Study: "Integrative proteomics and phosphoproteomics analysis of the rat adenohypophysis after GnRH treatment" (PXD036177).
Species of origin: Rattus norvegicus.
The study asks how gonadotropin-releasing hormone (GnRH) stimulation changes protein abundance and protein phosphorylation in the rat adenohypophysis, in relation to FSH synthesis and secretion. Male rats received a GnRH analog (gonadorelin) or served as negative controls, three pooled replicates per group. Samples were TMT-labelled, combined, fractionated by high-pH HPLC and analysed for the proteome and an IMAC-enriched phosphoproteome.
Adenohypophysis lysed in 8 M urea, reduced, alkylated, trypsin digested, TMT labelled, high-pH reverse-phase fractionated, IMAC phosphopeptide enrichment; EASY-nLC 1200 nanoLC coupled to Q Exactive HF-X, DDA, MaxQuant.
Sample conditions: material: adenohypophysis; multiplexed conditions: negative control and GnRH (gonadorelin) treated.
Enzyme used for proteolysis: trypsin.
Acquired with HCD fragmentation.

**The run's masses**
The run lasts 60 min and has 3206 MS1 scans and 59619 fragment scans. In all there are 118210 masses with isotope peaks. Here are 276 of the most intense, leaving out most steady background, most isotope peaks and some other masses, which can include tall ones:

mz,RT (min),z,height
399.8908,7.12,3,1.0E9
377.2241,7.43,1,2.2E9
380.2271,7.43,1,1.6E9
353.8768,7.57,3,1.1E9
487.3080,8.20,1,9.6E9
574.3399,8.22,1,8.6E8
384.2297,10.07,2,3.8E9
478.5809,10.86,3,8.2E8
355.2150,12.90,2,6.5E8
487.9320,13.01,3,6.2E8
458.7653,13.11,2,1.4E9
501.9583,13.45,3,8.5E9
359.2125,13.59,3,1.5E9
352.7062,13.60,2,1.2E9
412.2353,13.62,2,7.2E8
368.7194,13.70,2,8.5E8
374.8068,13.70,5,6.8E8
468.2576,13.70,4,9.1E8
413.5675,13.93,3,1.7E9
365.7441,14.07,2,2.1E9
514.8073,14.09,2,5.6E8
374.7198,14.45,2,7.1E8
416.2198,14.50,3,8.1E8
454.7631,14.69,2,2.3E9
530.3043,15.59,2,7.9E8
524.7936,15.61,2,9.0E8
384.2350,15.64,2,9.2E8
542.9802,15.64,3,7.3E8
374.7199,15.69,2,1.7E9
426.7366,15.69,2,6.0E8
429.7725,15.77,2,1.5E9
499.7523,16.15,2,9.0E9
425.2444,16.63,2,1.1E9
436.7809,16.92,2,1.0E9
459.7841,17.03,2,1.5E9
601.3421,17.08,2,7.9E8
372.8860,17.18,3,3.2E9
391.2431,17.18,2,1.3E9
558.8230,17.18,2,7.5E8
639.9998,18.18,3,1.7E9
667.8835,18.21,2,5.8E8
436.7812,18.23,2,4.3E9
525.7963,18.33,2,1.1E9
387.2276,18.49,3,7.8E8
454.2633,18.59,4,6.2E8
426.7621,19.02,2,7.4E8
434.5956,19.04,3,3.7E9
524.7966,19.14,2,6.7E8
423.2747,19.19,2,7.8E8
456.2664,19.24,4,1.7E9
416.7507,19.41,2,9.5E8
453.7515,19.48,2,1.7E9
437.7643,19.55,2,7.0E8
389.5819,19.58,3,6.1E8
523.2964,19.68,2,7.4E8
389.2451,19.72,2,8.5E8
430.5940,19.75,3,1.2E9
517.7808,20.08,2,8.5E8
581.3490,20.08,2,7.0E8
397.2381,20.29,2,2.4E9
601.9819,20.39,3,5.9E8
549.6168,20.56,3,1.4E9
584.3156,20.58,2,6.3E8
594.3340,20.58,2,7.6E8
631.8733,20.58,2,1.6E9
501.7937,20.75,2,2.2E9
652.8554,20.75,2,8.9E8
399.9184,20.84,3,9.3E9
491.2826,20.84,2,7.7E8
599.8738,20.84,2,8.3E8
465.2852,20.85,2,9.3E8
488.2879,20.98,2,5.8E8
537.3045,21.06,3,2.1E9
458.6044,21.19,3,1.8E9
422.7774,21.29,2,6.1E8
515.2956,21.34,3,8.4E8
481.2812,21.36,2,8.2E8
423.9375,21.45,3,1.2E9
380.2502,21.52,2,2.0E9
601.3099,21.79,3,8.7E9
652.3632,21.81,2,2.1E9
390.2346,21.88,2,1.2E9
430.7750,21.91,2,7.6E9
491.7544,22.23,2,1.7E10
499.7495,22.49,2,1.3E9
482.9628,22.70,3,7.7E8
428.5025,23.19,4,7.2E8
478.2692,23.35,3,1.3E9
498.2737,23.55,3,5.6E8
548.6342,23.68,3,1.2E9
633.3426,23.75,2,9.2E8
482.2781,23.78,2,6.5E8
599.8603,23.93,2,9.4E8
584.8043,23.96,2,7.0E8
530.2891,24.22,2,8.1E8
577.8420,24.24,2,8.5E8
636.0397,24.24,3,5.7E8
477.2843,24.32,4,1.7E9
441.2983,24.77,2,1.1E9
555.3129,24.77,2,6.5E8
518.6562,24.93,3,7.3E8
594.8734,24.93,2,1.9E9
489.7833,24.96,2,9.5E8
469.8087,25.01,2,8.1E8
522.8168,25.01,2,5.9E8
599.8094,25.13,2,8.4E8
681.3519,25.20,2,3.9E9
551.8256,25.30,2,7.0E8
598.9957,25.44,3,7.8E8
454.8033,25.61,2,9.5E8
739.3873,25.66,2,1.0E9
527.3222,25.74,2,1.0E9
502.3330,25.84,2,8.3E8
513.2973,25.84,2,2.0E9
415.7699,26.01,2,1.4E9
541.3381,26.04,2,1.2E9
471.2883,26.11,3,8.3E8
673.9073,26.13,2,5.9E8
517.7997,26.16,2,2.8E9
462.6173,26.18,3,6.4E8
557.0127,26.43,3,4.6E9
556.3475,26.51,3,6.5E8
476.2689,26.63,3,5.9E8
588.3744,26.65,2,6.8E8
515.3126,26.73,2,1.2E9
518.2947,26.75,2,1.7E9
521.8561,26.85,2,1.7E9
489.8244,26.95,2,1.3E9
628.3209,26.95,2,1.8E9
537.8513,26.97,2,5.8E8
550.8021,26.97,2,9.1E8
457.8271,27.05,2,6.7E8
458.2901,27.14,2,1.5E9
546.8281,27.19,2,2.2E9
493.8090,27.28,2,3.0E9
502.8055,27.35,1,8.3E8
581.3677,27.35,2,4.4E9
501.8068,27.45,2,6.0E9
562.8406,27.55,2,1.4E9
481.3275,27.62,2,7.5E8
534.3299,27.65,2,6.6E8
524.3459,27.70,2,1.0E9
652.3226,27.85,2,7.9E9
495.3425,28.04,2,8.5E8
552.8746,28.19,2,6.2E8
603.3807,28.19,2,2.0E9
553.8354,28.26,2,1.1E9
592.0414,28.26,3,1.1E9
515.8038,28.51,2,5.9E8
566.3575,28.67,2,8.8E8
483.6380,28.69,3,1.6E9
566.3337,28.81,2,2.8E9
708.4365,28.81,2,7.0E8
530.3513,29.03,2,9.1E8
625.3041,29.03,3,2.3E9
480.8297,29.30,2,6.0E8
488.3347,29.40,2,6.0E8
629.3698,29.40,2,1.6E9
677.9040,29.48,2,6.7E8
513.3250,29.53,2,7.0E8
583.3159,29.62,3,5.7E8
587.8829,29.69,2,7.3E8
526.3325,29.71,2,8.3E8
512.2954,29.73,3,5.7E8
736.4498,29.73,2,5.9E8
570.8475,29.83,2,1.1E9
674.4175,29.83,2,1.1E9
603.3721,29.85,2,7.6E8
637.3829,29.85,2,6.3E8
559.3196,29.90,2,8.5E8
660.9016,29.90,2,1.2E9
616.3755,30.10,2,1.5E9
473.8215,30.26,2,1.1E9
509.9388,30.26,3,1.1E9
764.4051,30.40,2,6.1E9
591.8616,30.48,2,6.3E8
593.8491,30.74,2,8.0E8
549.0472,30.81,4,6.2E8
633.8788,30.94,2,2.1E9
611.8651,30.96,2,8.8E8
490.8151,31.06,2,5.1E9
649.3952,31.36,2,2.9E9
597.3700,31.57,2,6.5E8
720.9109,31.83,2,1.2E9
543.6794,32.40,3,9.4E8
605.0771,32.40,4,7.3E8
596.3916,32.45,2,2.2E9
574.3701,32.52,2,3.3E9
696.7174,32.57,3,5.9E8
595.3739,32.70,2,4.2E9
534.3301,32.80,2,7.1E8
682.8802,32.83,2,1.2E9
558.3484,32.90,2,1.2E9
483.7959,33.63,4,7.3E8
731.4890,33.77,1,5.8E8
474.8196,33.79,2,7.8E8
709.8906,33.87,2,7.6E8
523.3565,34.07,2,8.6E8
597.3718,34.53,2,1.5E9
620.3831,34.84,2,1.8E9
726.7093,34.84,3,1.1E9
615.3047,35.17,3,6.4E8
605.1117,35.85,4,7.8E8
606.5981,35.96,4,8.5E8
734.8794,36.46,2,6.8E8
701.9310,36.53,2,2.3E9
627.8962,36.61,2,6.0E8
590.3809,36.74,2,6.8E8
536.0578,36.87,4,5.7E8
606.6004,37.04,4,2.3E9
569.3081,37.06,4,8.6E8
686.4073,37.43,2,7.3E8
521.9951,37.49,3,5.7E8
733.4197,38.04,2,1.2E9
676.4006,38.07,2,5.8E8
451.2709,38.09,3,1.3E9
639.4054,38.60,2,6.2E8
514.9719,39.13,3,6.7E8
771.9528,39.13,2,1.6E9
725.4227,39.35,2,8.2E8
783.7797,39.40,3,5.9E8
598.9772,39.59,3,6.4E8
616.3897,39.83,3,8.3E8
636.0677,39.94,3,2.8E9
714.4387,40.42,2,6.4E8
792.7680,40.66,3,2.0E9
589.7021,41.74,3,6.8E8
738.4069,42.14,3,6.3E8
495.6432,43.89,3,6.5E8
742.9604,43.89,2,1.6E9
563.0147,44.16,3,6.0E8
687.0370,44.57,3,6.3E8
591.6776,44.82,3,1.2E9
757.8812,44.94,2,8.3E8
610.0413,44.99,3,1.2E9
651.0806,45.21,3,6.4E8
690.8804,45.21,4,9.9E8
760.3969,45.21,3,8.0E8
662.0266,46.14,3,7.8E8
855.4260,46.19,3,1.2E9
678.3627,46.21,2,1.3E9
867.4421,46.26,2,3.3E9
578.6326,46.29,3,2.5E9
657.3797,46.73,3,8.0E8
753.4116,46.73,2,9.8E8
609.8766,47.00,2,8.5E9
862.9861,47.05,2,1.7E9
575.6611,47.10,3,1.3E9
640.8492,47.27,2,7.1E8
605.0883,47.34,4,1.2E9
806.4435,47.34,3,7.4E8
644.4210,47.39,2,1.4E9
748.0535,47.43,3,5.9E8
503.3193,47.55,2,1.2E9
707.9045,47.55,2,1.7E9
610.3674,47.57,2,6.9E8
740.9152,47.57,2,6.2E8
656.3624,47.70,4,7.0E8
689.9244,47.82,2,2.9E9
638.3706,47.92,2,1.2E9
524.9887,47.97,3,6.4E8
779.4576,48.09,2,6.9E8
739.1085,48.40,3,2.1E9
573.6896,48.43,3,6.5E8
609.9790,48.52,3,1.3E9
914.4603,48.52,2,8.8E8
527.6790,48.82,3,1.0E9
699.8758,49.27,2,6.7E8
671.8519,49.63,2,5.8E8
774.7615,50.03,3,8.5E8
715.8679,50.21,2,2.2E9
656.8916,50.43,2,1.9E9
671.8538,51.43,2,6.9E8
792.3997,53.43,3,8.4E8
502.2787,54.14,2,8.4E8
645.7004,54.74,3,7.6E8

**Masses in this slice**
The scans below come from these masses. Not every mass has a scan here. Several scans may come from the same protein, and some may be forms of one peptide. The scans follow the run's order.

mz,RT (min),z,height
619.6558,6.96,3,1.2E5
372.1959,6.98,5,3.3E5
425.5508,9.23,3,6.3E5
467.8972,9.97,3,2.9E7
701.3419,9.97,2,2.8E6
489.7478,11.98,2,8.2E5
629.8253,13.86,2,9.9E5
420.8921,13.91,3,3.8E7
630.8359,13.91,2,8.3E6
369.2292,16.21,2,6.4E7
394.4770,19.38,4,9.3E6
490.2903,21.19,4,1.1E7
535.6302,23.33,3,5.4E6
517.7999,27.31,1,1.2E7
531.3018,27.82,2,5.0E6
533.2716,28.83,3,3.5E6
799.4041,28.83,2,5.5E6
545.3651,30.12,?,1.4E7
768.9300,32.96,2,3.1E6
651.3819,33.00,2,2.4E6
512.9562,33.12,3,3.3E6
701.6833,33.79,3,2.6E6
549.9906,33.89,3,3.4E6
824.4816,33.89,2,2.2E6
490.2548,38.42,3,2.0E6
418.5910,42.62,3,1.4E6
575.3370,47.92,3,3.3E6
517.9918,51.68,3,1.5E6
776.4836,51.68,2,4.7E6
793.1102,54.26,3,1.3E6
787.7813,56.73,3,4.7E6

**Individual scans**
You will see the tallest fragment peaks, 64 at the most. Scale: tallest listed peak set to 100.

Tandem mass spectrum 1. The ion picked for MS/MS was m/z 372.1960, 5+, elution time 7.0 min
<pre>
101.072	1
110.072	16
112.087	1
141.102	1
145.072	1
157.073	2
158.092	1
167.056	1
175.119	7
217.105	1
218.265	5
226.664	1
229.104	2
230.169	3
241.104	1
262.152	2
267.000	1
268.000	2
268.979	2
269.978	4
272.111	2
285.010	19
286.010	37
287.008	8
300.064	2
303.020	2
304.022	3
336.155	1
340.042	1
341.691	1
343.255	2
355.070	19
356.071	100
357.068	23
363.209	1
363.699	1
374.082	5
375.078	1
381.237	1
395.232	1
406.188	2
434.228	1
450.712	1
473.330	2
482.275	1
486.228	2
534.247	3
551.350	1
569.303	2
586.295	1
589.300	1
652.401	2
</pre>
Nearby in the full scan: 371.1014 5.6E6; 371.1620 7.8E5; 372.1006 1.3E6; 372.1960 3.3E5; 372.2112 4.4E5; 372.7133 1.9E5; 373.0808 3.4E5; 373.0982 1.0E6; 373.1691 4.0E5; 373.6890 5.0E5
Likeliest peptide: [TMT6plex]-LHATHPAGTAHQAC[Carbamidomethyl]R (confidence 90%)
From: Transmembrane protein 132A (Tmem132a, Q80WF4)
Annotated peaks: 110.072 -> imm. H | 175.119 -> y1 | 230.169 -> cleaved tag | 534.247 -> y4 | 406.188 -> y3 | 343.255 -> b1 | 652.401 -> b4 | 486.228 -> y9(2+) | 101.072 -> imm. Q | 112.087 -> imm. R-NH3 | 551.350 -> b3 | 395.232 -> b5(2+) | 158.092 -> y1-NH3 | 336.155 -> y5(2+) | 450.712 -> y8(2+)

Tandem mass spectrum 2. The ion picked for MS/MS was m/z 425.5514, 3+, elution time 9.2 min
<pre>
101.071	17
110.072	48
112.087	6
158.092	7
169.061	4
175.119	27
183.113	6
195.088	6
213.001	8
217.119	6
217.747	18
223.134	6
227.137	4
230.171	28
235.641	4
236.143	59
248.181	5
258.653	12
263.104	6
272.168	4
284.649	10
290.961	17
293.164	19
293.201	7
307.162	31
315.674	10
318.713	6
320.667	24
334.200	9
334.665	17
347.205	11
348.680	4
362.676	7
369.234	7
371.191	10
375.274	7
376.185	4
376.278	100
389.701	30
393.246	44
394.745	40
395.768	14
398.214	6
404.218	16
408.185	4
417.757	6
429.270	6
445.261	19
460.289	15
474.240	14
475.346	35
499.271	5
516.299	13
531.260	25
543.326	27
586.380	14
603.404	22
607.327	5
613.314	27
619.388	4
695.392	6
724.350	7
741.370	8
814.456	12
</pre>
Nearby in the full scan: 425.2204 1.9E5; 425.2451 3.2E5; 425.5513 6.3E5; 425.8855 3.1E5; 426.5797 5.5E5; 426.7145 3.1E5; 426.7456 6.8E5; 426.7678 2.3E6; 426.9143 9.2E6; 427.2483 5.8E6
Likeliest peptide: [TMT6plex]-EDGHM[Oxidation]ITAR (confidence 99%)
From: Mitochondrial amidoxime reducing component 2 (Mtarc2, O88994)
Annotated peaks: 110.072 -> imm. H | 230.171 -> cleaved tag | 543.326 -> y5-CH4SO | 175.119 -> y1 | 531.260 -> b3 | 334.665 -> b4(2+) | 404.218 -> precursor-CH4SO(3+) | 460.289 -> y4 | 474.240 -> b2 | 347.205 -> y3 | 158.092 -> y1-NH3 | 112.087 -> imm. R-NH3 | 607.327 -> y5 | 408.185 -> b5(2+)

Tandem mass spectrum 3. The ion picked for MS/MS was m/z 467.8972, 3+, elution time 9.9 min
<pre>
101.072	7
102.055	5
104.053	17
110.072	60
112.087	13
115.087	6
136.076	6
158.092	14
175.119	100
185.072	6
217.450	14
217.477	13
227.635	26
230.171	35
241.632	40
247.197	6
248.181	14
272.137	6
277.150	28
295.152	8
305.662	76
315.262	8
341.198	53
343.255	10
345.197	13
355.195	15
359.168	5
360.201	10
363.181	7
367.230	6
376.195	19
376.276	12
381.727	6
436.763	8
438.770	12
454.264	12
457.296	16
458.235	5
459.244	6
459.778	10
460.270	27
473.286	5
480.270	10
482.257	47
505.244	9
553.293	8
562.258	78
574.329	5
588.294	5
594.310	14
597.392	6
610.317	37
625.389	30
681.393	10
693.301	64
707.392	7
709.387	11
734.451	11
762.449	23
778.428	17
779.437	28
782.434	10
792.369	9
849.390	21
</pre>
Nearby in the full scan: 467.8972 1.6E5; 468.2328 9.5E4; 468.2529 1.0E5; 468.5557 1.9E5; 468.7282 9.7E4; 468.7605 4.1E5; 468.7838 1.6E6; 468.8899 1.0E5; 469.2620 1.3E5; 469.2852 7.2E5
Likeliest peptide: [TMT6plex]-DHAGVMGESNR (confidence 99%)
From: Rap1 GTPase-GDP dissociation stimulator 1 (Rap1gds1, A0A0G2K1D2)
Annotated peaks: 175.119 -> y1 | 562.258 -> y5 | 305.662 -> b4(2+) | 693.301 -> y6 | 110.072 -> imm. H | 482.257 -> b2 | 241.632 -> b2(2+) | 610.317 -> b4 | 230.171 -> cleaved tag | 277.150 -> b3(2+) | 849.390 -> y8 | 376.195 -> y3 | 104.053 -> imm. M | 355.195 -> b5(2+) | 158.092 -> y1-NH3 | 112.087 -> imm. R-NH3 | 345.197 -> b1 | 454.264 -> a2 | 709.387 -> b5 | 681.393 -> a5 | 792.369 -> y7 | 553.293 -> b3 | 272.137 -> y2-NH3 | 359.168 -> y3-NH3 | 102.055 -> imm. E

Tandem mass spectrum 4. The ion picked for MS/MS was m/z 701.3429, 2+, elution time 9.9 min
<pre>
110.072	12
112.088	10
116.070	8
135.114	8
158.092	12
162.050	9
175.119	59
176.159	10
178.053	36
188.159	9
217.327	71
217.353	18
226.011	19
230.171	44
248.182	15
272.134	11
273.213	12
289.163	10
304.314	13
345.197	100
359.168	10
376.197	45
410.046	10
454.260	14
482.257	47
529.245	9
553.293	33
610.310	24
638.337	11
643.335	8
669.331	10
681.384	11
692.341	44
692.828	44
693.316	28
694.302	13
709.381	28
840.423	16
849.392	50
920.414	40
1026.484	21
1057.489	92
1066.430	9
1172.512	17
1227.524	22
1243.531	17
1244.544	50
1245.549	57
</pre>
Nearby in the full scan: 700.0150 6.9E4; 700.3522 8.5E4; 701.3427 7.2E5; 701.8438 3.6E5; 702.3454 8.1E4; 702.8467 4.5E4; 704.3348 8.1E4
The same neutral mass as scan 3, at another charge and at about the same time. The peaks in common include scan 3's b1, b2, b3, b4, b5, y1, y3 and y8.
Likeliest peptide: [TMT6plex]-DHAGVMGESNR (confidence 99%)
From: Rap1 GTPase-GDP dissociation stimulator 1 (Rap1gds1, A0A0G2K1D2)
Annotated peaks: 345.197 -> b1 | 1057.489 -> y10 | 175.119 -> y1 | 849.392 -> y8 | 482.257 -> b2 | 376.197 -> y3 | 230.171 -> cleaved tag | 692.828 -> precursor-NH3(2+) | 692.341 -> precursor-H2O(2+) | 920.414 -> y9 | 553.293 -> b3 | 709.381 -> b5 | 610.310 -> b4 | 1026.484 -> b8 | 840.423 -> b6 | 454.260 -> a2 | 158.092 -> y1-NH3 | 110.072 -> imm. H | 681.384 -> a5 | 272.134 -> y2-NH3 | 112.088 -> imm. R-NH3 | 359.168 -> y3-NH3 | 289.163 -> y2 | 529.245 -> y10(2+)

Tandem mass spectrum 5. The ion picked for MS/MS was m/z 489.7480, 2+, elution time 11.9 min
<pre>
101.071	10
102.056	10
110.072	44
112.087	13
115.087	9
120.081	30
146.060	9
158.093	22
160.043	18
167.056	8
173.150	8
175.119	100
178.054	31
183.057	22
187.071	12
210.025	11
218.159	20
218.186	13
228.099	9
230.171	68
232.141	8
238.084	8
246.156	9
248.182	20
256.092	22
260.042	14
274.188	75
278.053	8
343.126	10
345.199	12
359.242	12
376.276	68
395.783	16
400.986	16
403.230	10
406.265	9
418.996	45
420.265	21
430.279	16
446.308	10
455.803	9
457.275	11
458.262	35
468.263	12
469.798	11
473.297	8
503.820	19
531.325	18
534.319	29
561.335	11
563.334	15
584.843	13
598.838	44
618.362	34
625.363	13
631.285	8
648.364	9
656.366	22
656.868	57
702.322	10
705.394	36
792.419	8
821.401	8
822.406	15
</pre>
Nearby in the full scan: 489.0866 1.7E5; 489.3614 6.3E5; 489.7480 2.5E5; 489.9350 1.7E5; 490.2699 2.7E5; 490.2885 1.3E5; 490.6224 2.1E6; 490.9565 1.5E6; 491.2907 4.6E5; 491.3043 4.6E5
Likeliest peptide: [Acetyl]-GSSSSTALAR (confidence 99%)
From: Mitochondrial amidoxime reducing component 2 (Mtarc2, O88994)
Annotated peaks: 175.119 -> y1 | 705.394 -> y7 | 618.362 -> y6 | 256.092 -> b3-H2O | 158.093 -> y1-NH3 | 531.325 -> y5 | 430.279 -> y4 | 112.087 -> imm. R-NH3 | 187.071 -> b2 | 359.242 -> y3 | 343.126 -> b4-H2O | 246.156 -> y2 | 792.419 -> y8

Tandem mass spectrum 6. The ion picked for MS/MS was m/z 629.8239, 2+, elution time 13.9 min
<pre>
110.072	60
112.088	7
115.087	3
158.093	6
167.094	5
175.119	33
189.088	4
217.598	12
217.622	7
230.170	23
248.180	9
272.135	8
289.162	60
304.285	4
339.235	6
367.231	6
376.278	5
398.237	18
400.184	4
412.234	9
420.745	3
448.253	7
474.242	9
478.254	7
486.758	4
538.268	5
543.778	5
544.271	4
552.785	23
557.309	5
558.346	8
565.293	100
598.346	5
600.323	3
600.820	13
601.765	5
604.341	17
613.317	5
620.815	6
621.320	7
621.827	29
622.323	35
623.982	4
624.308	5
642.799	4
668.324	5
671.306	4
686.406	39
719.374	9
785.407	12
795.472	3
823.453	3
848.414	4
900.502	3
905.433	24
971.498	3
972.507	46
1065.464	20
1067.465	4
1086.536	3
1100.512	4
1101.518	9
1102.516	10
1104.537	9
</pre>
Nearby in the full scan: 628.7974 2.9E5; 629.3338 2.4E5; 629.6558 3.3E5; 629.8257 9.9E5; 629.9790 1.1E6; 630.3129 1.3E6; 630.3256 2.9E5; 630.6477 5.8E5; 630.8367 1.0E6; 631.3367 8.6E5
Against scan 2, this peptide measures about 16.00 Da lighter. Recurring here: that scan's b2 and y1. Shifted by that mass, divided by the ion's charge: scan 2's b5(2+) to 400.184.
Likeliest peptide: [TMT6plex]-EDGHMITAR (confidence 90%)
From: Mitochondrial amidoxime reducing component 2 (Mtarc2, O88994)
Annotated peaks: 110.072 -> imm. H | 175.119 -> y1 | 230.170 -> cleaved tag | 785.407 -> y7 | 474.242 -> b2 | 112.088 -> imm. R-NH3 | 621.320 -> precursor-NH3(2+) | 158.093 -> y1-NH3 | 620.815 -> precursor-H2O(2+) | 668.324 -> b4 | 400.184 -> b5(2+)
Probably mixed in: [TMT6plex]-VTQAGHC[Carbamidomethyl]GEDGVTATR/3 at m/z 629.98, with 448.253 -> y4 | 558.346 -> b3 | 604.341 -> y6 | 686.406 -> b5 | 719.374 -> y7 | 848.414 -> y8 | 905.433 -> y9 | 1065.464 -> y10

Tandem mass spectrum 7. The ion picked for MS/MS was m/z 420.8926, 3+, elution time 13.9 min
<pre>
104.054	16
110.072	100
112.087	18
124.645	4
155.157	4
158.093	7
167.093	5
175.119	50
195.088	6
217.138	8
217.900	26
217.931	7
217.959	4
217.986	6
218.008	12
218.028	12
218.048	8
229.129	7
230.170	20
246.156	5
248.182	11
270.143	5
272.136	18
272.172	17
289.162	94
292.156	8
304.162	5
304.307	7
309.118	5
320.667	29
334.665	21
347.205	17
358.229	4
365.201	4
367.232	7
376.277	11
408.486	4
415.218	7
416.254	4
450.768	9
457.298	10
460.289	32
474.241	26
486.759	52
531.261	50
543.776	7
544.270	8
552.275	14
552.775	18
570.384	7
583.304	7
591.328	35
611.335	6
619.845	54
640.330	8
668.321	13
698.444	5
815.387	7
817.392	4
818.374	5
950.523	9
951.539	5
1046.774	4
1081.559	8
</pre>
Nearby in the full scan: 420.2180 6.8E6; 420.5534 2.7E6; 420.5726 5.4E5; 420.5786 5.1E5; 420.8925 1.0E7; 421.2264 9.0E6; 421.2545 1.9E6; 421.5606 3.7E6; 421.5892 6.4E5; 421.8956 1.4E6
Likeliest peptide: [TMT6plex]-EDGHMITAR at M+2 (confidence 90%)
From: Mitochondrial amidoxime reducing component 2 (Mtarc2, O88994)
Annotated peaks: 110.072 -> imm. H | 531.261 -> b3 | 175.119 -> y1 | 591.328 -> y5 | 460.289 -> y4 | 474.241 -> b2 | 334.665 -> b4(2+) | 230.170 -> cleaved tag | 112.087 -> imm. R-NH3 | 347.205 -> y3 | 104.054 -> imm. M | 668.321 -> b4 | 640.330 -> a4 | 158.093 -> y1-NH3 | 229.129 -> y2-NH3 | 246.156 -> y2

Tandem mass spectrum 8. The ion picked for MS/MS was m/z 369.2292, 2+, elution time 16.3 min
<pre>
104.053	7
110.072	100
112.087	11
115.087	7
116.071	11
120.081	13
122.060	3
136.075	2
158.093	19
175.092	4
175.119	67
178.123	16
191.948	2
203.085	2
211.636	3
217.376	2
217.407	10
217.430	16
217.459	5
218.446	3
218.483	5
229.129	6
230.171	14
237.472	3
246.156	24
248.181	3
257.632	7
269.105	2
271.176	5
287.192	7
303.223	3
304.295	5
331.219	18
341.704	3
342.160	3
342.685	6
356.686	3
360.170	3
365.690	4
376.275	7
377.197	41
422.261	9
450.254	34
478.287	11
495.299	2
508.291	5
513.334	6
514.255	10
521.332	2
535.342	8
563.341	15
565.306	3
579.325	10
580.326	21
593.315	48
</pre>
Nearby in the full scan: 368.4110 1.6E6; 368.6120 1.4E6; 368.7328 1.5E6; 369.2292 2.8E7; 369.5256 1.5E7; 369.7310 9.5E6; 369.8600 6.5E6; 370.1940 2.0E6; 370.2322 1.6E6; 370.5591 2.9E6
Likeliest peptide: not identified

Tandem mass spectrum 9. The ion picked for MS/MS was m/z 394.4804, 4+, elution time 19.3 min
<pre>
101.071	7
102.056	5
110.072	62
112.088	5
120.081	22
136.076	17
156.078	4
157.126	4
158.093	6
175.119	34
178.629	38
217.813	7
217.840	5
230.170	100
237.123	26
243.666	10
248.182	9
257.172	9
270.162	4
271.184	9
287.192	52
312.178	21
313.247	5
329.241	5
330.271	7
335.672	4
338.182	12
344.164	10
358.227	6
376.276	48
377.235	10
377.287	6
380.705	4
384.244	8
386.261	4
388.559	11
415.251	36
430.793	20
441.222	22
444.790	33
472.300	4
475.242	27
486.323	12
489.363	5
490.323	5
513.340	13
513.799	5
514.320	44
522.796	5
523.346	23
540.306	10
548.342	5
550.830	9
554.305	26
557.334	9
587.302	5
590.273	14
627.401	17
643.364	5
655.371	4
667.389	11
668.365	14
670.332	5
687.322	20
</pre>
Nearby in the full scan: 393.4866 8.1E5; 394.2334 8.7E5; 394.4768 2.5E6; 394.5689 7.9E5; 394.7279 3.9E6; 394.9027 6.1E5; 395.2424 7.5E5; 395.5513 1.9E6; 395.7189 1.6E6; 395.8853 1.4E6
Likeliest peptide: [TMT6plex]-GPFK[TMT6plex]PDHYR (confidence 90%)
From: Adenosylhomocysteinase (Ahcy, P10760)
Annotated peaks: 230.170 -> cleaved tag | 110.072 -> imm. H | 287.192 -> b1 | 175.119 -> y1 | 444.790 -> b4(2+) | 475.242 -> y3 | 120.081 -> imm. F | 687.322 -> y5 | 136.076 -> imm. Y | 590.273 -> y4 | 338.182 -> y2 | 344.164 -> y5(2+) | 550.830 -> b6(2+) | 384.244 -> b2 | 158.093 -> y1-NH3 | 112.088 -> imm. R-NH3 | 522.796 -> y6(2+)

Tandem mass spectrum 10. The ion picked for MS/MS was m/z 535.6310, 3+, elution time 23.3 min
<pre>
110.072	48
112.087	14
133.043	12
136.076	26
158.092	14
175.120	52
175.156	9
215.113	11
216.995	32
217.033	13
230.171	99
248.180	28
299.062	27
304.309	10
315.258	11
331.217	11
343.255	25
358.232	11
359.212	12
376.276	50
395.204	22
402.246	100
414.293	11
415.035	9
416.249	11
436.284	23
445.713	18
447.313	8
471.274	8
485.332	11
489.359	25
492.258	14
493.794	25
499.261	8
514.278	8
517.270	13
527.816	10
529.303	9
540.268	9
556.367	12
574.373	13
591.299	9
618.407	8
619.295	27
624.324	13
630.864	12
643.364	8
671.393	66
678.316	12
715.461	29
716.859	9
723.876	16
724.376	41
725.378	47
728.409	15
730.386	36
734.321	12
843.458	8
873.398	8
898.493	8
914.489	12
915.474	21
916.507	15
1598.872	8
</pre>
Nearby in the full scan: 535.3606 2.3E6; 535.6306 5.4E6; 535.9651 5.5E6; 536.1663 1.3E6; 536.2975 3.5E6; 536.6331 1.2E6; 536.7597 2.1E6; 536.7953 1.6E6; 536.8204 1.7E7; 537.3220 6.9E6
Likeliest peptide: [TMT6plex]-EMEDRPELK[TMT6plex] (confidence 99%)
From: Something about silencing protein 10 (Utp3, Q6AXX4)
Annotated peaks: 230.171 -> cleaved tag | 376.276 -> y1 | 715.461 -> y4 | 619.295 -> b3 | 493.794 -> y6(2+) | 489.359 -> y2 | 436.284 -> y5(2+) | 445.713 -> b5(2+) | 112.087 -> imm. R-NH3 | 359.212 -> b1 | 734.321 -> b4 | 358.232 -> y4(2+) | 331.217 -> a1 | 591.299 -> a3 | 618.407 -> y3 | 873.398 -> b5-NH3

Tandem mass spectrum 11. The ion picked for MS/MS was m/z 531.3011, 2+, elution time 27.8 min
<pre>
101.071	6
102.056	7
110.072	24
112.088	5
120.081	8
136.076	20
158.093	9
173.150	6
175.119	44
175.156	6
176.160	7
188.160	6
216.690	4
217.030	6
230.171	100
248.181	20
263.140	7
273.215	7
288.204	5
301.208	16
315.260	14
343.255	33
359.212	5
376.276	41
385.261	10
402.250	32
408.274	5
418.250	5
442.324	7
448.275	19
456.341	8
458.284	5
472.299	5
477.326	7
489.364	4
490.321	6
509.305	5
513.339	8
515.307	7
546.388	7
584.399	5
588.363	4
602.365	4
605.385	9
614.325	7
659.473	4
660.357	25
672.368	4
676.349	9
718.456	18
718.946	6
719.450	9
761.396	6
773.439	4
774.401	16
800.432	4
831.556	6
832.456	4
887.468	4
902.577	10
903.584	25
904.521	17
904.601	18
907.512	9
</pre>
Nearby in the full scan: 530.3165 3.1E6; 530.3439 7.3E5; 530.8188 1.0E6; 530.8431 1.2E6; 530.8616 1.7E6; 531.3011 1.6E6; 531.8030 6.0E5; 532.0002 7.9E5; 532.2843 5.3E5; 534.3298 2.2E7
Likeliest peptide: [TMT6plex]-AFPDNIR (confidence 70%)
From: Dimethyladenosine transferase 1, mitochondrial (Tfb1m, Q811P6), if the peptide is right
Annotated peaks: 230.171 -> cleaved tag | 175.119 -> y1 | 402.250 -> y3 | 660.357 -> b4 | 448.275 -> b2 | 301.208 -> b1 | 774.401 -> b5 | 158.093 -> y1-NH3 | 120.081 -> imm. F | 614.325 -> y5 | 273.215 -> a1 | 761.396 -> y6 | 112.088 -> imm. R-NH3 | 288.204 -> y2

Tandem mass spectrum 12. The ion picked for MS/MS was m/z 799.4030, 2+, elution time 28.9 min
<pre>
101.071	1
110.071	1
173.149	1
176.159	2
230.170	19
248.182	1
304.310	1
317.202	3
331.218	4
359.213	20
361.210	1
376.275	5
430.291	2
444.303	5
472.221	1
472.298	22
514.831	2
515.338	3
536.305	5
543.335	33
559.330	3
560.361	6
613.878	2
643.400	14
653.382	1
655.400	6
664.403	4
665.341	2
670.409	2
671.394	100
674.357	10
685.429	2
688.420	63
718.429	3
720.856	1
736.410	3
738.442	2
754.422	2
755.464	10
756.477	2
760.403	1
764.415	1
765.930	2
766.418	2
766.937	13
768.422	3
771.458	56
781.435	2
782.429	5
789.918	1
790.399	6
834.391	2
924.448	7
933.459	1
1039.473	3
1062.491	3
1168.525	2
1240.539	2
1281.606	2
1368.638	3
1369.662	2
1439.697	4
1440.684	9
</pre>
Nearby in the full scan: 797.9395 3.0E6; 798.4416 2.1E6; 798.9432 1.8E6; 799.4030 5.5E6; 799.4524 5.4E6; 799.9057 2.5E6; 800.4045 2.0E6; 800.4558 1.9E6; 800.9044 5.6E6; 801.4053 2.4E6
Likeliest peptide: [TMT6plex]-SLEDC[Carbamidomethyl]VEC[Carbamidomethyl]K[TMT6plex] (confidence 90%)
From: Rho GTPase-activating protein 35 (Arhgap35, P81128)
Annotated peaks: 230.170 -> cleaved tag | 674.357 -> b4 | 924.448 -> y5 | 790.399 -> precursor-H2O(2+) | 536.305 -> y2 | 376.275 -> y1 | 317.202 -> b1 | 559.330 -> b3 | 1062.491 -> b7 | 1039.473 -> y6 | 430.291 -> b2 | 665.341 -> y3 | 834.391 -> b5 | 1281.606 -> y8 | 1168.525 -> y7 | 764.415 -> y4 | 933.459 -> b6

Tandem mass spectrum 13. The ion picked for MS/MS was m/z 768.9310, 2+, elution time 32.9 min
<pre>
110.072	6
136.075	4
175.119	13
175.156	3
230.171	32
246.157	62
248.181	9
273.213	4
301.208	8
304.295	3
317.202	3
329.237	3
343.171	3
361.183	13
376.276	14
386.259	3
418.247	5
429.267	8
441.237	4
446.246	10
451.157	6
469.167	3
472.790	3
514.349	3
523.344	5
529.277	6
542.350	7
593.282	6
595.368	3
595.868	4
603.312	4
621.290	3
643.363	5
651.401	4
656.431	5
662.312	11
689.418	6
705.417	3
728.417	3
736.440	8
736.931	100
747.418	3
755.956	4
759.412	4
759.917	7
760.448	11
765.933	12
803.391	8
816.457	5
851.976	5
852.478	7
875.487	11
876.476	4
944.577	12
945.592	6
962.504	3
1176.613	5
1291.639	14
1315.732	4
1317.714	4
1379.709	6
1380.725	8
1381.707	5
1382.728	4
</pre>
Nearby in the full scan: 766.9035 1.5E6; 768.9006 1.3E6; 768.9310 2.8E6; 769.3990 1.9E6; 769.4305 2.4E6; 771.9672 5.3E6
Likeliest peptide: [TMT6plex]-SEM[Oxidation]PPVQFK[TMT6plex] (confidence 90%)
From: Rap1 GTPase-GDP dissociation stimulator 1 (Rap1gds1, A0A0G2K1D2)
Annotated peaks: 736.931 -> precursor-CH4SO(2+) | 230.171 -> cleaved tag | 376.276 -> y1 | 944.577 -> y6 | 446.246 -> b2 | 759.917 -> precursor-H2O(2+) | 593.282 -> b3 | 418.247 -> a2 | 523.344 -> y2 | 651.401 -> y3 | 317.202 -> b1 | 472.790 -> y6(2+)

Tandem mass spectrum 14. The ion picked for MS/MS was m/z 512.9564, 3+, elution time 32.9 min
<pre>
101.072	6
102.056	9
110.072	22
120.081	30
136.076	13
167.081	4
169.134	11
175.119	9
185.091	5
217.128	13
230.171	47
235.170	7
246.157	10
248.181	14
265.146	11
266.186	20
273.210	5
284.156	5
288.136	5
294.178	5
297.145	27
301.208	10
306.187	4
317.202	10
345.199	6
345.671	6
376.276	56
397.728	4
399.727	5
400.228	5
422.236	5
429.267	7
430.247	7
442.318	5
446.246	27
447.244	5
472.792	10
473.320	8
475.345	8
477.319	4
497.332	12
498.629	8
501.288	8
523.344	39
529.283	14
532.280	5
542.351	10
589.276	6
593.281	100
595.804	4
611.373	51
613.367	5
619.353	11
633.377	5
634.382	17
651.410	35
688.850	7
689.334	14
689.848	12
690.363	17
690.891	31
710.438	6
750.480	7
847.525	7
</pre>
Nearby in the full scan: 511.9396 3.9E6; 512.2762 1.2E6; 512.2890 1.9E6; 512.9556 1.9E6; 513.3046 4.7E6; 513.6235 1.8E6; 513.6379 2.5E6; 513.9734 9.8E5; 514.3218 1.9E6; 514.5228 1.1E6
The same neutral mass as scan 13, at another charge and at about the same time. Shared peaks include that scan's b1, b2, b3, y1, y2, y3 and y6(2+).
Likeliest peptide: [TMT6plex]-SEM[Oxidation]PPVQFK[TMT6plex] (confidence 99%)
From: Rap1 GTPase-GDP dissociation stimulator 1 (Rap1gds1, A0A0G2K1D2)
Annotated peaks: 593.281 -> b3 | 376.276 -> y1 | 230.171 -> cleaved tag | 523.344 -> y2 | 651.410 -> y3 | 120.081 -> imm. F | 446.246 -> b2 | 634.382 -> y3-NH3 | 529.283 -> b3-CH4SO | 472.792 -> y6(2+) | 317.202 -> b1 | 102.056 -> imm. E | 750.480 -> y4 | 847.525 -> y5 | 101.072 -> imm. Q

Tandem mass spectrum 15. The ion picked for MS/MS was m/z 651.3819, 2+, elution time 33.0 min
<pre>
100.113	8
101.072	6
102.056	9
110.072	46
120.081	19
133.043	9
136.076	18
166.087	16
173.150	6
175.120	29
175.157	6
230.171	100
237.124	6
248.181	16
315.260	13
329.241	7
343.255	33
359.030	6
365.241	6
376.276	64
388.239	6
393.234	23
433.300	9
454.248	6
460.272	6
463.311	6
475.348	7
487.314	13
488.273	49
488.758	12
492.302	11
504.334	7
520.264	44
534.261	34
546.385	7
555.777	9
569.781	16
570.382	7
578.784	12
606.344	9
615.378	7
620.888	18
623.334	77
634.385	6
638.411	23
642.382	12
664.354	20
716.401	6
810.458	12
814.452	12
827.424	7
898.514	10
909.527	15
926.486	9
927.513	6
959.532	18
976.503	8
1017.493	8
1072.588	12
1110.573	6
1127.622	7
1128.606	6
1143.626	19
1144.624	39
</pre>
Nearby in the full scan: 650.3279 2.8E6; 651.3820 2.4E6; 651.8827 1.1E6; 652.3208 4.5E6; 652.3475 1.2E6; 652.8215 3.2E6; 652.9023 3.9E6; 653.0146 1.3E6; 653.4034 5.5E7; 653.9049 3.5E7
Likeliest peptide: [TMT6plex]-YVGDYVK[TMT6plex] (confidence 98%)
From: Radial spoke head 1 homolog (Rsph1, A0A9K3Y812)
Annotated peaks: 230.171 -> cleaved tag | 376.276 -> y1 | 638.411 -> y3 | 393.234 -> b1 | 664.354 -> b4 | 136.076 -> imm. Y | 909.527 -> y6 | 810.458 -> y5 | 642.382 -> precursor-H2O(2+) | 492.302 -> b2 | 926.486 -> b6 | 475.348 -> y2 | 827.424 -> b5 | 365.241 -> a1

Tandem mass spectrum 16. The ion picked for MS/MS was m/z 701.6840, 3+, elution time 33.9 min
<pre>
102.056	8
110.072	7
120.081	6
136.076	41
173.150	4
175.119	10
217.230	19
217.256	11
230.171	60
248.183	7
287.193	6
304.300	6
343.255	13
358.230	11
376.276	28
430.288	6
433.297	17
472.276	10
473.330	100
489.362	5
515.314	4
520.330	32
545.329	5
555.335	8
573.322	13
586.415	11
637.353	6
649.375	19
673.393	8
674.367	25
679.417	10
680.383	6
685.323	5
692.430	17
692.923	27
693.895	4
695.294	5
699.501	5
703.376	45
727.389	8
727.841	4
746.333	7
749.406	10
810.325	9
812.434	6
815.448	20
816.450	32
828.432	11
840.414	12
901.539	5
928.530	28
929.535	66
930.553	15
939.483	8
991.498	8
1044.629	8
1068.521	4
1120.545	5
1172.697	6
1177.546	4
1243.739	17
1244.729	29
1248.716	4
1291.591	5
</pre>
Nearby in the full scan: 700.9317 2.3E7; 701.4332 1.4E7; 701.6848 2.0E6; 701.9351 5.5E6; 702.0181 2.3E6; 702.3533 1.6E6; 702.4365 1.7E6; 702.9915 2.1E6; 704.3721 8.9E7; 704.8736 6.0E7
Likeliest peptide: [TMT6plex]-LPN[Deamidated]GDTYEGNYESGK[TMT6plex] (confidence 98%)
From: Radial spoke head 1 homolog (Rsph1, A0A9K3Y812)
Annotated peaks: 230.171 -> cleaved tag | 136.076 -> imm. Y | 520.330 -> y3 | 376.276 -> y1 | 649.375 -> y4 | 433.297 -> y2 | 343.255 -> b1 | 828.432 -> b6 | 727.389 -> b5 | 991.498 -> b7 | 102.056 -> imm. E | 555.335 -> b3 | 746.333 -> y11(2+) | 812.434 -> y5 | 1120.545 -> b8 | 1291.591 -> b10 | 1177.546 -> b9

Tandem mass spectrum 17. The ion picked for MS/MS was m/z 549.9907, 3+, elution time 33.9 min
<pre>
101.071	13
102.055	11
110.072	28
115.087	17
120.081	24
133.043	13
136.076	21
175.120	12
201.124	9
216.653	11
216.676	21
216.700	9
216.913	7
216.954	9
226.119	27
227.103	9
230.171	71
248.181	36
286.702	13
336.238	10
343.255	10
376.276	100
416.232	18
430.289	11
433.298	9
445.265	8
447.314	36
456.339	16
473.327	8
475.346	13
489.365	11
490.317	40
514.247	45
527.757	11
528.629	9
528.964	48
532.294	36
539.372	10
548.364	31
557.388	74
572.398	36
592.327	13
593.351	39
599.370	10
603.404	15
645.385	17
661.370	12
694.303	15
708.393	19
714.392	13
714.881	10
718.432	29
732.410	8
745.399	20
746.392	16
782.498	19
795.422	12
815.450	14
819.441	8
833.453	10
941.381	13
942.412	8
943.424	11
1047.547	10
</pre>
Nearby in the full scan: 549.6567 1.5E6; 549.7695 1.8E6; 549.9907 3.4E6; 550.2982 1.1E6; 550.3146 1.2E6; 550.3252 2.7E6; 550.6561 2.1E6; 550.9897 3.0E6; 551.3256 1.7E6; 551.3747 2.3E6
Likeliest peptide: [TMT6plex]-LLTPQASC[Carbamidomethyl]TAK[TMT6plex] (confidence 99%)
From: Rap1 GTPase-GDP dissociation stimulator 1 (Rap1gds1, A0A0G2K1D2)
Annotated peaks: 376.276 -> y1 | 557.388 -> b3 | 230.171 -> cleaved tag | 447.314 -> y2 | 548.364 -> y3 | 782.498 -> b5 | 708.393 -> y4 | 456.339 -> b2 | 101.071 -> imm. Q | 133.043 -> imm. C(cam) | 795.422 -> y5 | 430.289 -> y2-NH3 | 343.255 -> b1 | 539.372 -> b3-H2O

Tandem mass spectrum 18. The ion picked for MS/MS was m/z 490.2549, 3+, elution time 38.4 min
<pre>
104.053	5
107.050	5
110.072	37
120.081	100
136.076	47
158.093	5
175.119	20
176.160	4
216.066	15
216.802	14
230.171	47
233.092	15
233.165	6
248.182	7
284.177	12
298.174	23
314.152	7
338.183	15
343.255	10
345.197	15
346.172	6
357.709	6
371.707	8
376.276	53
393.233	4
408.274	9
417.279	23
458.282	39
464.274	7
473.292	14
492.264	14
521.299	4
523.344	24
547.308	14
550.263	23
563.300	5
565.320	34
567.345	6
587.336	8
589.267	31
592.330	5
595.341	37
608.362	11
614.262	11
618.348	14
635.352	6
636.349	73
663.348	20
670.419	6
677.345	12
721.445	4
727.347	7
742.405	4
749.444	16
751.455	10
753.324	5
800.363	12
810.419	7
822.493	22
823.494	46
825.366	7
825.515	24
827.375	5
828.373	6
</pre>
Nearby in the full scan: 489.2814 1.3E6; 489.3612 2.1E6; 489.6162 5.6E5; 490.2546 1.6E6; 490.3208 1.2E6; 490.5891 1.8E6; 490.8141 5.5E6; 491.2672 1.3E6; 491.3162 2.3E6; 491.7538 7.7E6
Likeliest peptide: [TMT6plex]-IDHFIM[Oxidation]EYR (confidence 99%)
From: Fibronectin type III and SPRY domain containing 1-like (Fsd1l, A0A0G2JZ60)
Annotated peaks: 120.081 -> imm. F | 136.076 -> imm. Y | 230.171 -> cleaved tag | 458.282 -> b2 | 110.072 -> imm. H | 595.341 -> b3 | 550.263 -> y4-CH4SO | 298.174 -> b3(2+) | 663.348 -> y5-CH4SO | 175.119 -> y1 | 338.183 -> y2 | 614.262 -> y4 | 343.255 -> b1 | 371.707 -> b4(2+) | 810.419 -> y6-CH4SO | 727.347 -> y5 | 567.345 -> a3 | 158.093 -> y1-NH3 | 104.053 -> imm. M | 742.405 -> b4

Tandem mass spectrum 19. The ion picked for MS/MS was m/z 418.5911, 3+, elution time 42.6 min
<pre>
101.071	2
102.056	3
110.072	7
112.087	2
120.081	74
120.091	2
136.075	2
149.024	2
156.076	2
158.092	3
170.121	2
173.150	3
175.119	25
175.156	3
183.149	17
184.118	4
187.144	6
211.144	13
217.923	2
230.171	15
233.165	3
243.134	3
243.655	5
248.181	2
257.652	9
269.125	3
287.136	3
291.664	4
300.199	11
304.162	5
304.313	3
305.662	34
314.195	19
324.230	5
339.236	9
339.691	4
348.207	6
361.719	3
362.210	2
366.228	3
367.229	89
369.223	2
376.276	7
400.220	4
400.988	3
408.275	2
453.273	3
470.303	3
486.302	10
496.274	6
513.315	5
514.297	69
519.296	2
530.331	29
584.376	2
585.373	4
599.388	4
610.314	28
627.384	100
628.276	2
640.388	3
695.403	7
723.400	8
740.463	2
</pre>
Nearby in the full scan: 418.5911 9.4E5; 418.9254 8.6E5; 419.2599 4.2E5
Likeliest peptide: [TMT6plex]-HFLPLLER (confidence 95%)
From: Coiled-coil and C2 domain containing 2A (Cc2d2a, A0A0G2K9D9)
Annotated peaks: 627.384 -> b3 | 367.229 -> b1 | 120.081 -> imm. F | 514.297 -> b2 | 530.331 -> y4 | 175.119 -> y1 | 314.195 -> b3(2+) | 183.149 -> internal LP-CO | 230.171 -> cleaved tag | 211.144 -> internal LP | 486.302 -> a2 | 339.236 -> a1 | 257.652 -> b2(2+) | 110.072 -> imm. H | 304.162 -> y2 | 324.230 -> internal LPL | 400.220 -> y3-NH3 | 184.118 -> b1(2+) | 599.388 -> a3 | 287.136 -> y2-NH3 | 243.134 -> internal LE | 453.273 -> internal PLLE | 158.092 -> y1-NH3 | 102.056 -> imm. E | 740.463 -> y6 | 112.087 -> imm. R-NH3

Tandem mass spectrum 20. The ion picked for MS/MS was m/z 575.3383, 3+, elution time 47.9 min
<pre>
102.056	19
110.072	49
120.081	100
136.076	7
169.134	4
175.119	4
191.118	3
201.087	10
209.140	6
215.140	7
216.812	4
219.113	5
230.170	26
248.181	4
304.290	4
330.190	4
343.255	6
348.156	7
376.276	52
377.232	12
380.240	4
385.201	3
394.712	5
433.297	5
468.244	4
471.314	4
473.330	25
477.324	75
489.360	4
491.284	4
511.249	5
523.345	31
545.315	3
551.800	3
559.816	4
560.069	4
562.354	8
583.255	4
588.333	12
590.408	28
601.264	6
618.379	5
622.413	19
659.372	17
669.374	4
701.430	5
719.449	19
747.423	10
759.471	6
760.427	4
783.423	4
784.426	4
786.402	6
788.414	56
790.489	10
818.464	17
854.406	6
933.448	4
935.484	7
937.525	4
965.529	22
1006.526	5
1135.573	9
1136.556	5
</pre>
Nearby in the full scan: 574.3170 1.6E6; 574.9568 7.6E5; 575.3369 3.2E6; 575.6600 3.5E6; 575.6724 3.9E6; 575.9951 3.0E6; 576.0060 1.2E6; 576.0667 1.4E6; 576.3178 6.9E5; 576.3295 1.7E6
Likeliest peptide: [TMT6plex]-IQFEAFHVFK[TMT6plex] (confidence 99%)
From: Calcium binding protein 39 (Cab39, A0A0G2JZH0)
Annotated peaks: 120.081 -> imm. F | 376.276 -> y1 | 110.072 -> imm. H | 523.345 -> y2 | 230.170 -> cleaved tag | 965.529 -> b6 | 622.413 -> y3 | 102.056 -> imm. E | 818.464 -> b5 | 747.423 -> b4 | 348.156 -> internal FEA | 759.471 -> y4 | 343.255 -> b1 | 618.379 -> b3 | 471.314 -> b2 | 380.240 -> y4(2+) | 551.800 -> b7(2+)

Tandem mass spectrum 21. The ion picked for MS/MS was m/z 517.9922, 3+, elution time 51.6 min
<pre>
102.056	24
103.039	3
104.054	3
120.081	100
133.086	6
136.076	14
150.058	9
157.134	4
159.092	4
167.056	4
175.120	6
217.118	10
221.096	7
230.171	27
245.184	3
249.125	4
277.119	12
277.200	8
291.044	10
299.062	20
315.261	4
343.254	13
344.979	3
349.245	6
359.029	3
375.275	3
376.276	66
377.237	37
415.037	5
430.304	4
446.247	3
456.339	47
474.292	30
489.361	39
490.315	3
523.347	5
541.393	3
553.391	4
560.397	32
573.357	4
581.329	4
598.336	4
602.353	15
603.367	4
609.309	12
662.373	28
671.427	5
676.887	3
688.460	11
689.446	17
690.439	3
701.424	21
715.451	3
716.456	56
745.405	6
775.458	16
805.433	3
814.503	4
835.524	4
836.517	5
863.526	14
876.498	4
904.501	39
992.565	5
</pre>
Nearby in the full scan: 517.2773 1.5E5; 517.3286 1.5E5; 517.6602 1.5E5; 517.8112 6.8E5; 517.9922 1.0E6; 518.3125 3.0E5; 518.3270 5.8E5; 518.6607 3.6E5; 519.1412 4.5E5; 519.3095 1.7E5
Likeliest peptide: [TMT6plex]-IIPYFEALK[TMT6plex] (confidence 99%)
From: Rho GTPase-activating protein 35 (Arhgap35, P81128)
Annotated peaks: 120.081 -> imm. F | 376.276 -> y1 | 716.456 -> b4 | 456.339 -> b2 | 489.361 -> y2 | 560.397 -> y3 | 230.171 -> cleaved tag | 102.056 -> imm. E | 689.446 -> y4 | 863.526 -> b5 | 136.076 -> imm. Y | 343.254 -> b1 | 277.119 -> internal FE | 688.460 -> a4 | 836.517 -> y5 | 671.427 -> y4-H2O | 992.565 -> b6 | 315.261 -> a1 | 835.524 -> a5 | 249.125 -> internal FE-CO | 553.391 -> b3 | 245.184 -> y2(2+)
Probably mixed in: [TMT6plex]-ESYPVFYLFR/3 at m/z 517.28, with 175.120 -> y1 | 446.247 -> b2 | 598.336 -> y4 | 609.309 -> b3 | 745.405 -> y5 | 805.433 -> b5

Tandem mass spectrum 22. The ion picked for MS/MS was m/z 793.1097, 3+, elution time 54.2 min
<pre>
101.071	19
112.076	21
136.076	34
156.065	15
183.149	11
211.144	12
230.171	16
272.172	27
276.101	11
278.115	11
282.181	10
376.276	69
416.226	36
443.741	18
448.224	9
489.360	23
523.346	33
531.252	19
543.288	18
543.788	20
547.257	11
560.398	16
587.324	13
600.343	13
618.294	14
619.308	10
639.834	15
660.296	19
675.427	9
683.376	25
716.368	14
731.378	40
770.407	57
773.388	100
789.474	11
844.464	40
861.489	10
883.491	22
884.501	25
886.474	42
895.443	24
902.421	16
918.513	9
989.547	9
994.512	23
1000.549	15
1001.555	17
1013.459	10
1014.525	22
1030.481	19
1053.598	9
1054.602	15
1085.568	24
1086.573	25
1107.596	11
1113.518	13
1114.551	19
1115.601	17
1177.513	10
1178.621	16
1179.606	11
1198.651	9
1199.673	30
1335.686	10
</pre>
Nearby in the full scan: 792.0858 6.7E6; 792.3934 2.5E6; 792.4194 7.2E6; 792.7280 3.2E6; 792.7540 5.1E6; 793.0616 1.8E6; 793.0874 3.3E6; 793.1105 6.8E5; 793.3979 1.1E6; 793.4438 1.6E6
Likeliest peptide: [TMT6plex]-EM[Oxidation]IFEVLAPLAENDAIK[TMT6plex] (confidence 99%)
From: Rap1 GTPase-GDP dissociation stimulator 1 (Rap1gds1, A0A0G2K1D2)
Annotated peaks: 376.276 -> y1 | 1199.673 -> y9 | 895.443 -> b5 | 489.360 -> y2 | 994.512 -> b6 | 1001.555 -> y16-NH3(2+) | 560.398 -> y3 | 1178.621 -> b8 | 230.171 -> cleaved tag | 600.343 -> y9(2+) | 789.474 -> y5 | 1107.596 -> b7 | 282.181 -> internal LAP | 918.513 -> y6 | 989.547 -> y7 | 675.427 -> y4
Probably mixed in: [TMT6plex]-DLEEGIQALM[Oxidation]QELEDGSPR/3 at m/z 792.39, with 272.172 -> y2 | 416.226 -> y4 | 531.252 -> y5 | 587.324 -> b3 | 660.296 -> y6 | 716.368 -> b4 | 773.388 -> b5 | 886.474 -> b6 | 902.421 -> y8 | 1014.525 -> b7 | 1030.481 -> y9 | 1085.568 -> b8 | 1177.513 -> y10 | 1198.651 -> b9

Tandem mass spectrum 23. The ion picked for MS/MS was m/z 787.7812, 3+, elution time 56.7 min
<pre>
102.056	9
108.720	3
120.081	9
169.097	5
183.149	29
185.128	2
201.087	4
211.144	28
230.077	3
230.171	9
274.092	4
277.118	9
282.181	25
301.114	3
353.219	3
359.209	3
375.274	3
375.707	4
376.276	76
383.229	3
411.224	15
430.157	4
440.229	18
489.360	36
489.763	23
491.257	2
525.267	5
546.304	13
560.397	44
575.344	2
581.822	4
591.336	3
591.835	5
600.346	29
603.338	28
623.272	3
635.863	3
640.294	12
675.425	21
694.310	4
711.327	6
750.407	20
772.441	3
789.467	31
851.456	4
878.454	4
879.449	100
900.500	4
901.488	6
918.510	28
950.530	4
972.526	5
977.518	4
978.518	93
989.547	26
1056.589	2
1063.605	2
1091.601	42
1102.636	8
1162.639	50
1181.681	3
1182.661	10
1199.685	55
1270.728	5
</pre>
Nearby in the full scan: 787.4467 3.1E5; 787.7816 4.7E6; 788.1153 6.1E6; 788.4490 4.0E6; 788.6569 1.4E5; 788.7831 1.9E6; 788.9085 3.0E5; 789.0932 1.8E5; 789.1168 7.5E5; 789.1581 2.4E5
Relative to scan 22, this peptide measures about 15.99 Da lighter. The peaks in common include that scan's y2, y3, y4, y5, y6, y7, y9 and y9(2+). Moved by the same mass: scan 22's b5 to 879.449, b6 to 978.518, b7 to 1091.601, b8 to 1162.639.
Likeliest peptide: [TMT6plex]-EMIFEVLAPLAENDAIK[TMT6plex] (confidence 99%)
From: Rap1 GTPase-GDP dissociation stimulator 1 (Rap1gds1, A0A0G2K1D2)
Annotated peaks: 879.449 -> b5 | 978.518 -> b6 | 376.276 -> y1 | 1199.685 -> y9 | 1162.639 -> b8 | 560.397 -> y3 | 1091.601 -> b7 | 489.360 -> y2 | 789.467 -> y5 | 600.346 -> y9(2+) | 183.149 -> internal PL-CO | 918.510 -> y6 | 603.338 -> b3 | 211.144 -> internal PL | 989.547 -> y7 | 282.181 -> internal LAP | 675.425 -> y4 | 750.407 -> b4 | 411.224 -> internal PLAE | 640.294 -> internal PLAEND | 1182.661 -> y9-NH3 | 102.056 -> imm. E | 120.081 -> imm. F | 230.171 -> cleaved tag | 277.118 -> internal FE | 1102.636 -> y8 | 901.488 -> y6-NH3 | 1270.728 -> y10 | 591.835 -> y9-NH3(2+) | 169.097 -> internal AP | 972.526 -> y7-NH3 | 525.267 -> internal PLAEN | 900.500 -> y6-H2O | 430.157 -> internal AEND | 851.456 -> a5 | 201.087 -> internal AE | 1181.681 -> y9-H2O | 301.114 -> internal NDA | 772.441 -> y5-NH3 | 635.863 -> y10(2+) | 230.077 -> internal ND | 359.209 -> b1 | 591.336 -> y9-H2O(2+) | 353.219 -> internal APLA | 1063.605 -> a7 | 575.344 -> a3 | 185.128 -> internal LA

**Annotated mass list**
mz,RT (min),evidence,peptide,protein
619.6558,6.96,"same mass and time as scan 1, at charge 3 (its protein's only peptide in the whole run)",[TMT6plex]-LHATHPAGTAHQAC[Carbamidomethyl]R,Tmem132a (rests on one peptide)
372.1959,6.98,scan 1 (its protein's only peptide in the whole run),[TMT6plex]-LHATHPAGTAHQAC[Carbamidomethyl]R,Tmem132a (rests on one peptide)
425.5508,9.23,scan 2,[TMT6plex]-EDGHM[Oxidation]ITAR,Mtarc2
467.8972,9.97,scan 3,[TMT6plex]-DHAGVMGESNR,Rap1gds1
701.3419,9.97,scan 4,[TMT6plex]-DHAGVMGESNR,Rap1gds1
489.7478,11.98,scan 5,[Acetyl]-GSSSSTALAR,Mtarc2
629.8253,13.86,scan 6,[TMT6plex]-EDGHMITAR,Mtarc2
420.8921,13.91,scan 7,[TMT6plex]-EDGHMITAR at M+2,Mtarc2
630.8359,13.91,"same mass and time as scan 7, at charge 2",[TMT6plex]-EDGHMITAR at M+2,Mtarc2
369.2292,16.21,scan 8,unlabelled,-
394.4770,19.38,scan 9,[TMT6plex]-GPFK[TMT6plex]PDHYR,Ahcy
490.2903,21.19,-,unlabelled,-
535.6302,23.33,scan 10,[TMT6plex]-EMEDRPELK[TMT6plex],Utp3
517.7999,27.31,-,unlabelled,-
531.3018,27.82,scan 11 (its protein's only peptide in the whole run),[TMT6plex]-AFPDNIR (uncertain),"Tfb1m, if the peptide is right (rests on one peptide)"
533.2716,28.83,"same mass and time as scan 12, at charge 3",[TMT6plex]-SLEDC[Carbamidomethyl]VEC[Carbamidomethyl]K[TMT6plex],Arhgap35
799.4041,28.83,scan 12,[TMT6plex]-SLEDC[Carbamidomethyl]VEC[Carbamidomethyl]K[TMT6plex],Arhgap35
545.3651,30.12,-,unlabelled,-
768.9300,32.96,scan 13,[TMT6plex]-SEM[Oxidation]PPVQFK[TMT6plex],Rap1gds1
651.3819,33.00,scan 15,[TMT6plex]-YVGDYVK[TMT6plex],Rsph1
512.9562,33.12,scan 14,[TMT6plex]-SEM[Oxidation]PPVQFK[TMT6plex],Rap1gds1
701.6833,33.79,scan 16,[TMT6plex]-LPN[Deamidated]GDTYEGNYESGK[TMT6plex],Rsph1
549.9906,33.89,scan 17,[TMT6plex]-LLTPQASC[Carbamidomethyl]TAK[TMT6plex],Rap1gds1
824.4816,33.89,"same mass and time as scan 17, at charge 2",[TMT6plex]-LLTPQASC[Carbamidomethyl]TAK[TMT6plex],Rap1gds1
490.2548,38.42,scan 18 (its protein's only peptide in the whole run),[TMT6plex]-IDHFIM[Oxidation]EYR,Fsd1l (rests on one peptide)
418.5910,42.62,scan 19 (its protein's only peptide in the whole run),[TMT6plex]-HFLPLLER,Cc2d2a (rests on one peptide)
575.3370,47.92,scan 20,[TMT6plex]-IQFEAFHVFK[TMT6plex],Cab39
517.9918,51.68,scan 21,[TMT6plex]-IIPYFEALK[TMT6plex],Arhgap35
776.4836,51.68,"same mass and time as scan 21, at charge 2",[TMT6plex]-IIPYFEALK[TMT6plex],Arhgap35
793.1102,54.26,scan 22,[TMT6plex]-EM[Oxidation]IFEVLAPLAENDAIK[TMT6plex],Rap1gds1
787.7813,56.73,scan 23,[TMT6plex]-EMIFEVLAPLAENDAIK[TMT6plex],Rap1gds1

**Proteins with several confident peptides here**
- Scans 2, 5, 6 and 7: 2 peptides of Mitochondrial amidoxime reducing component 2 (Mtarc2, O88994). These scans cover residues 2-11 and 98-106 of its 338 residues.
- Scans 3, 4, 13, 14, 17, 22 and 23: 4 peptides of Rap1 GTPase-GDP dissociation stimulator 1 (Rap1gds1, A0A0G2K1D2). These scans cover residues 57-67, 242-258, 413-421 and 458-468 of its 607 residues.
- Scans 12 and 21: 2 peptides of Rho GTPase-activating protein 35 (Arhgap35, P81128). These scans cover residues 82-90 and 256-264 of its 1499 residues.
- Scans 15 and 16: 2 peptides of Radial spoke head 1 homolog (Rsph1, A0A9K3Y812). These scans cover residues 38-52 and 67-73 of its 300 residues.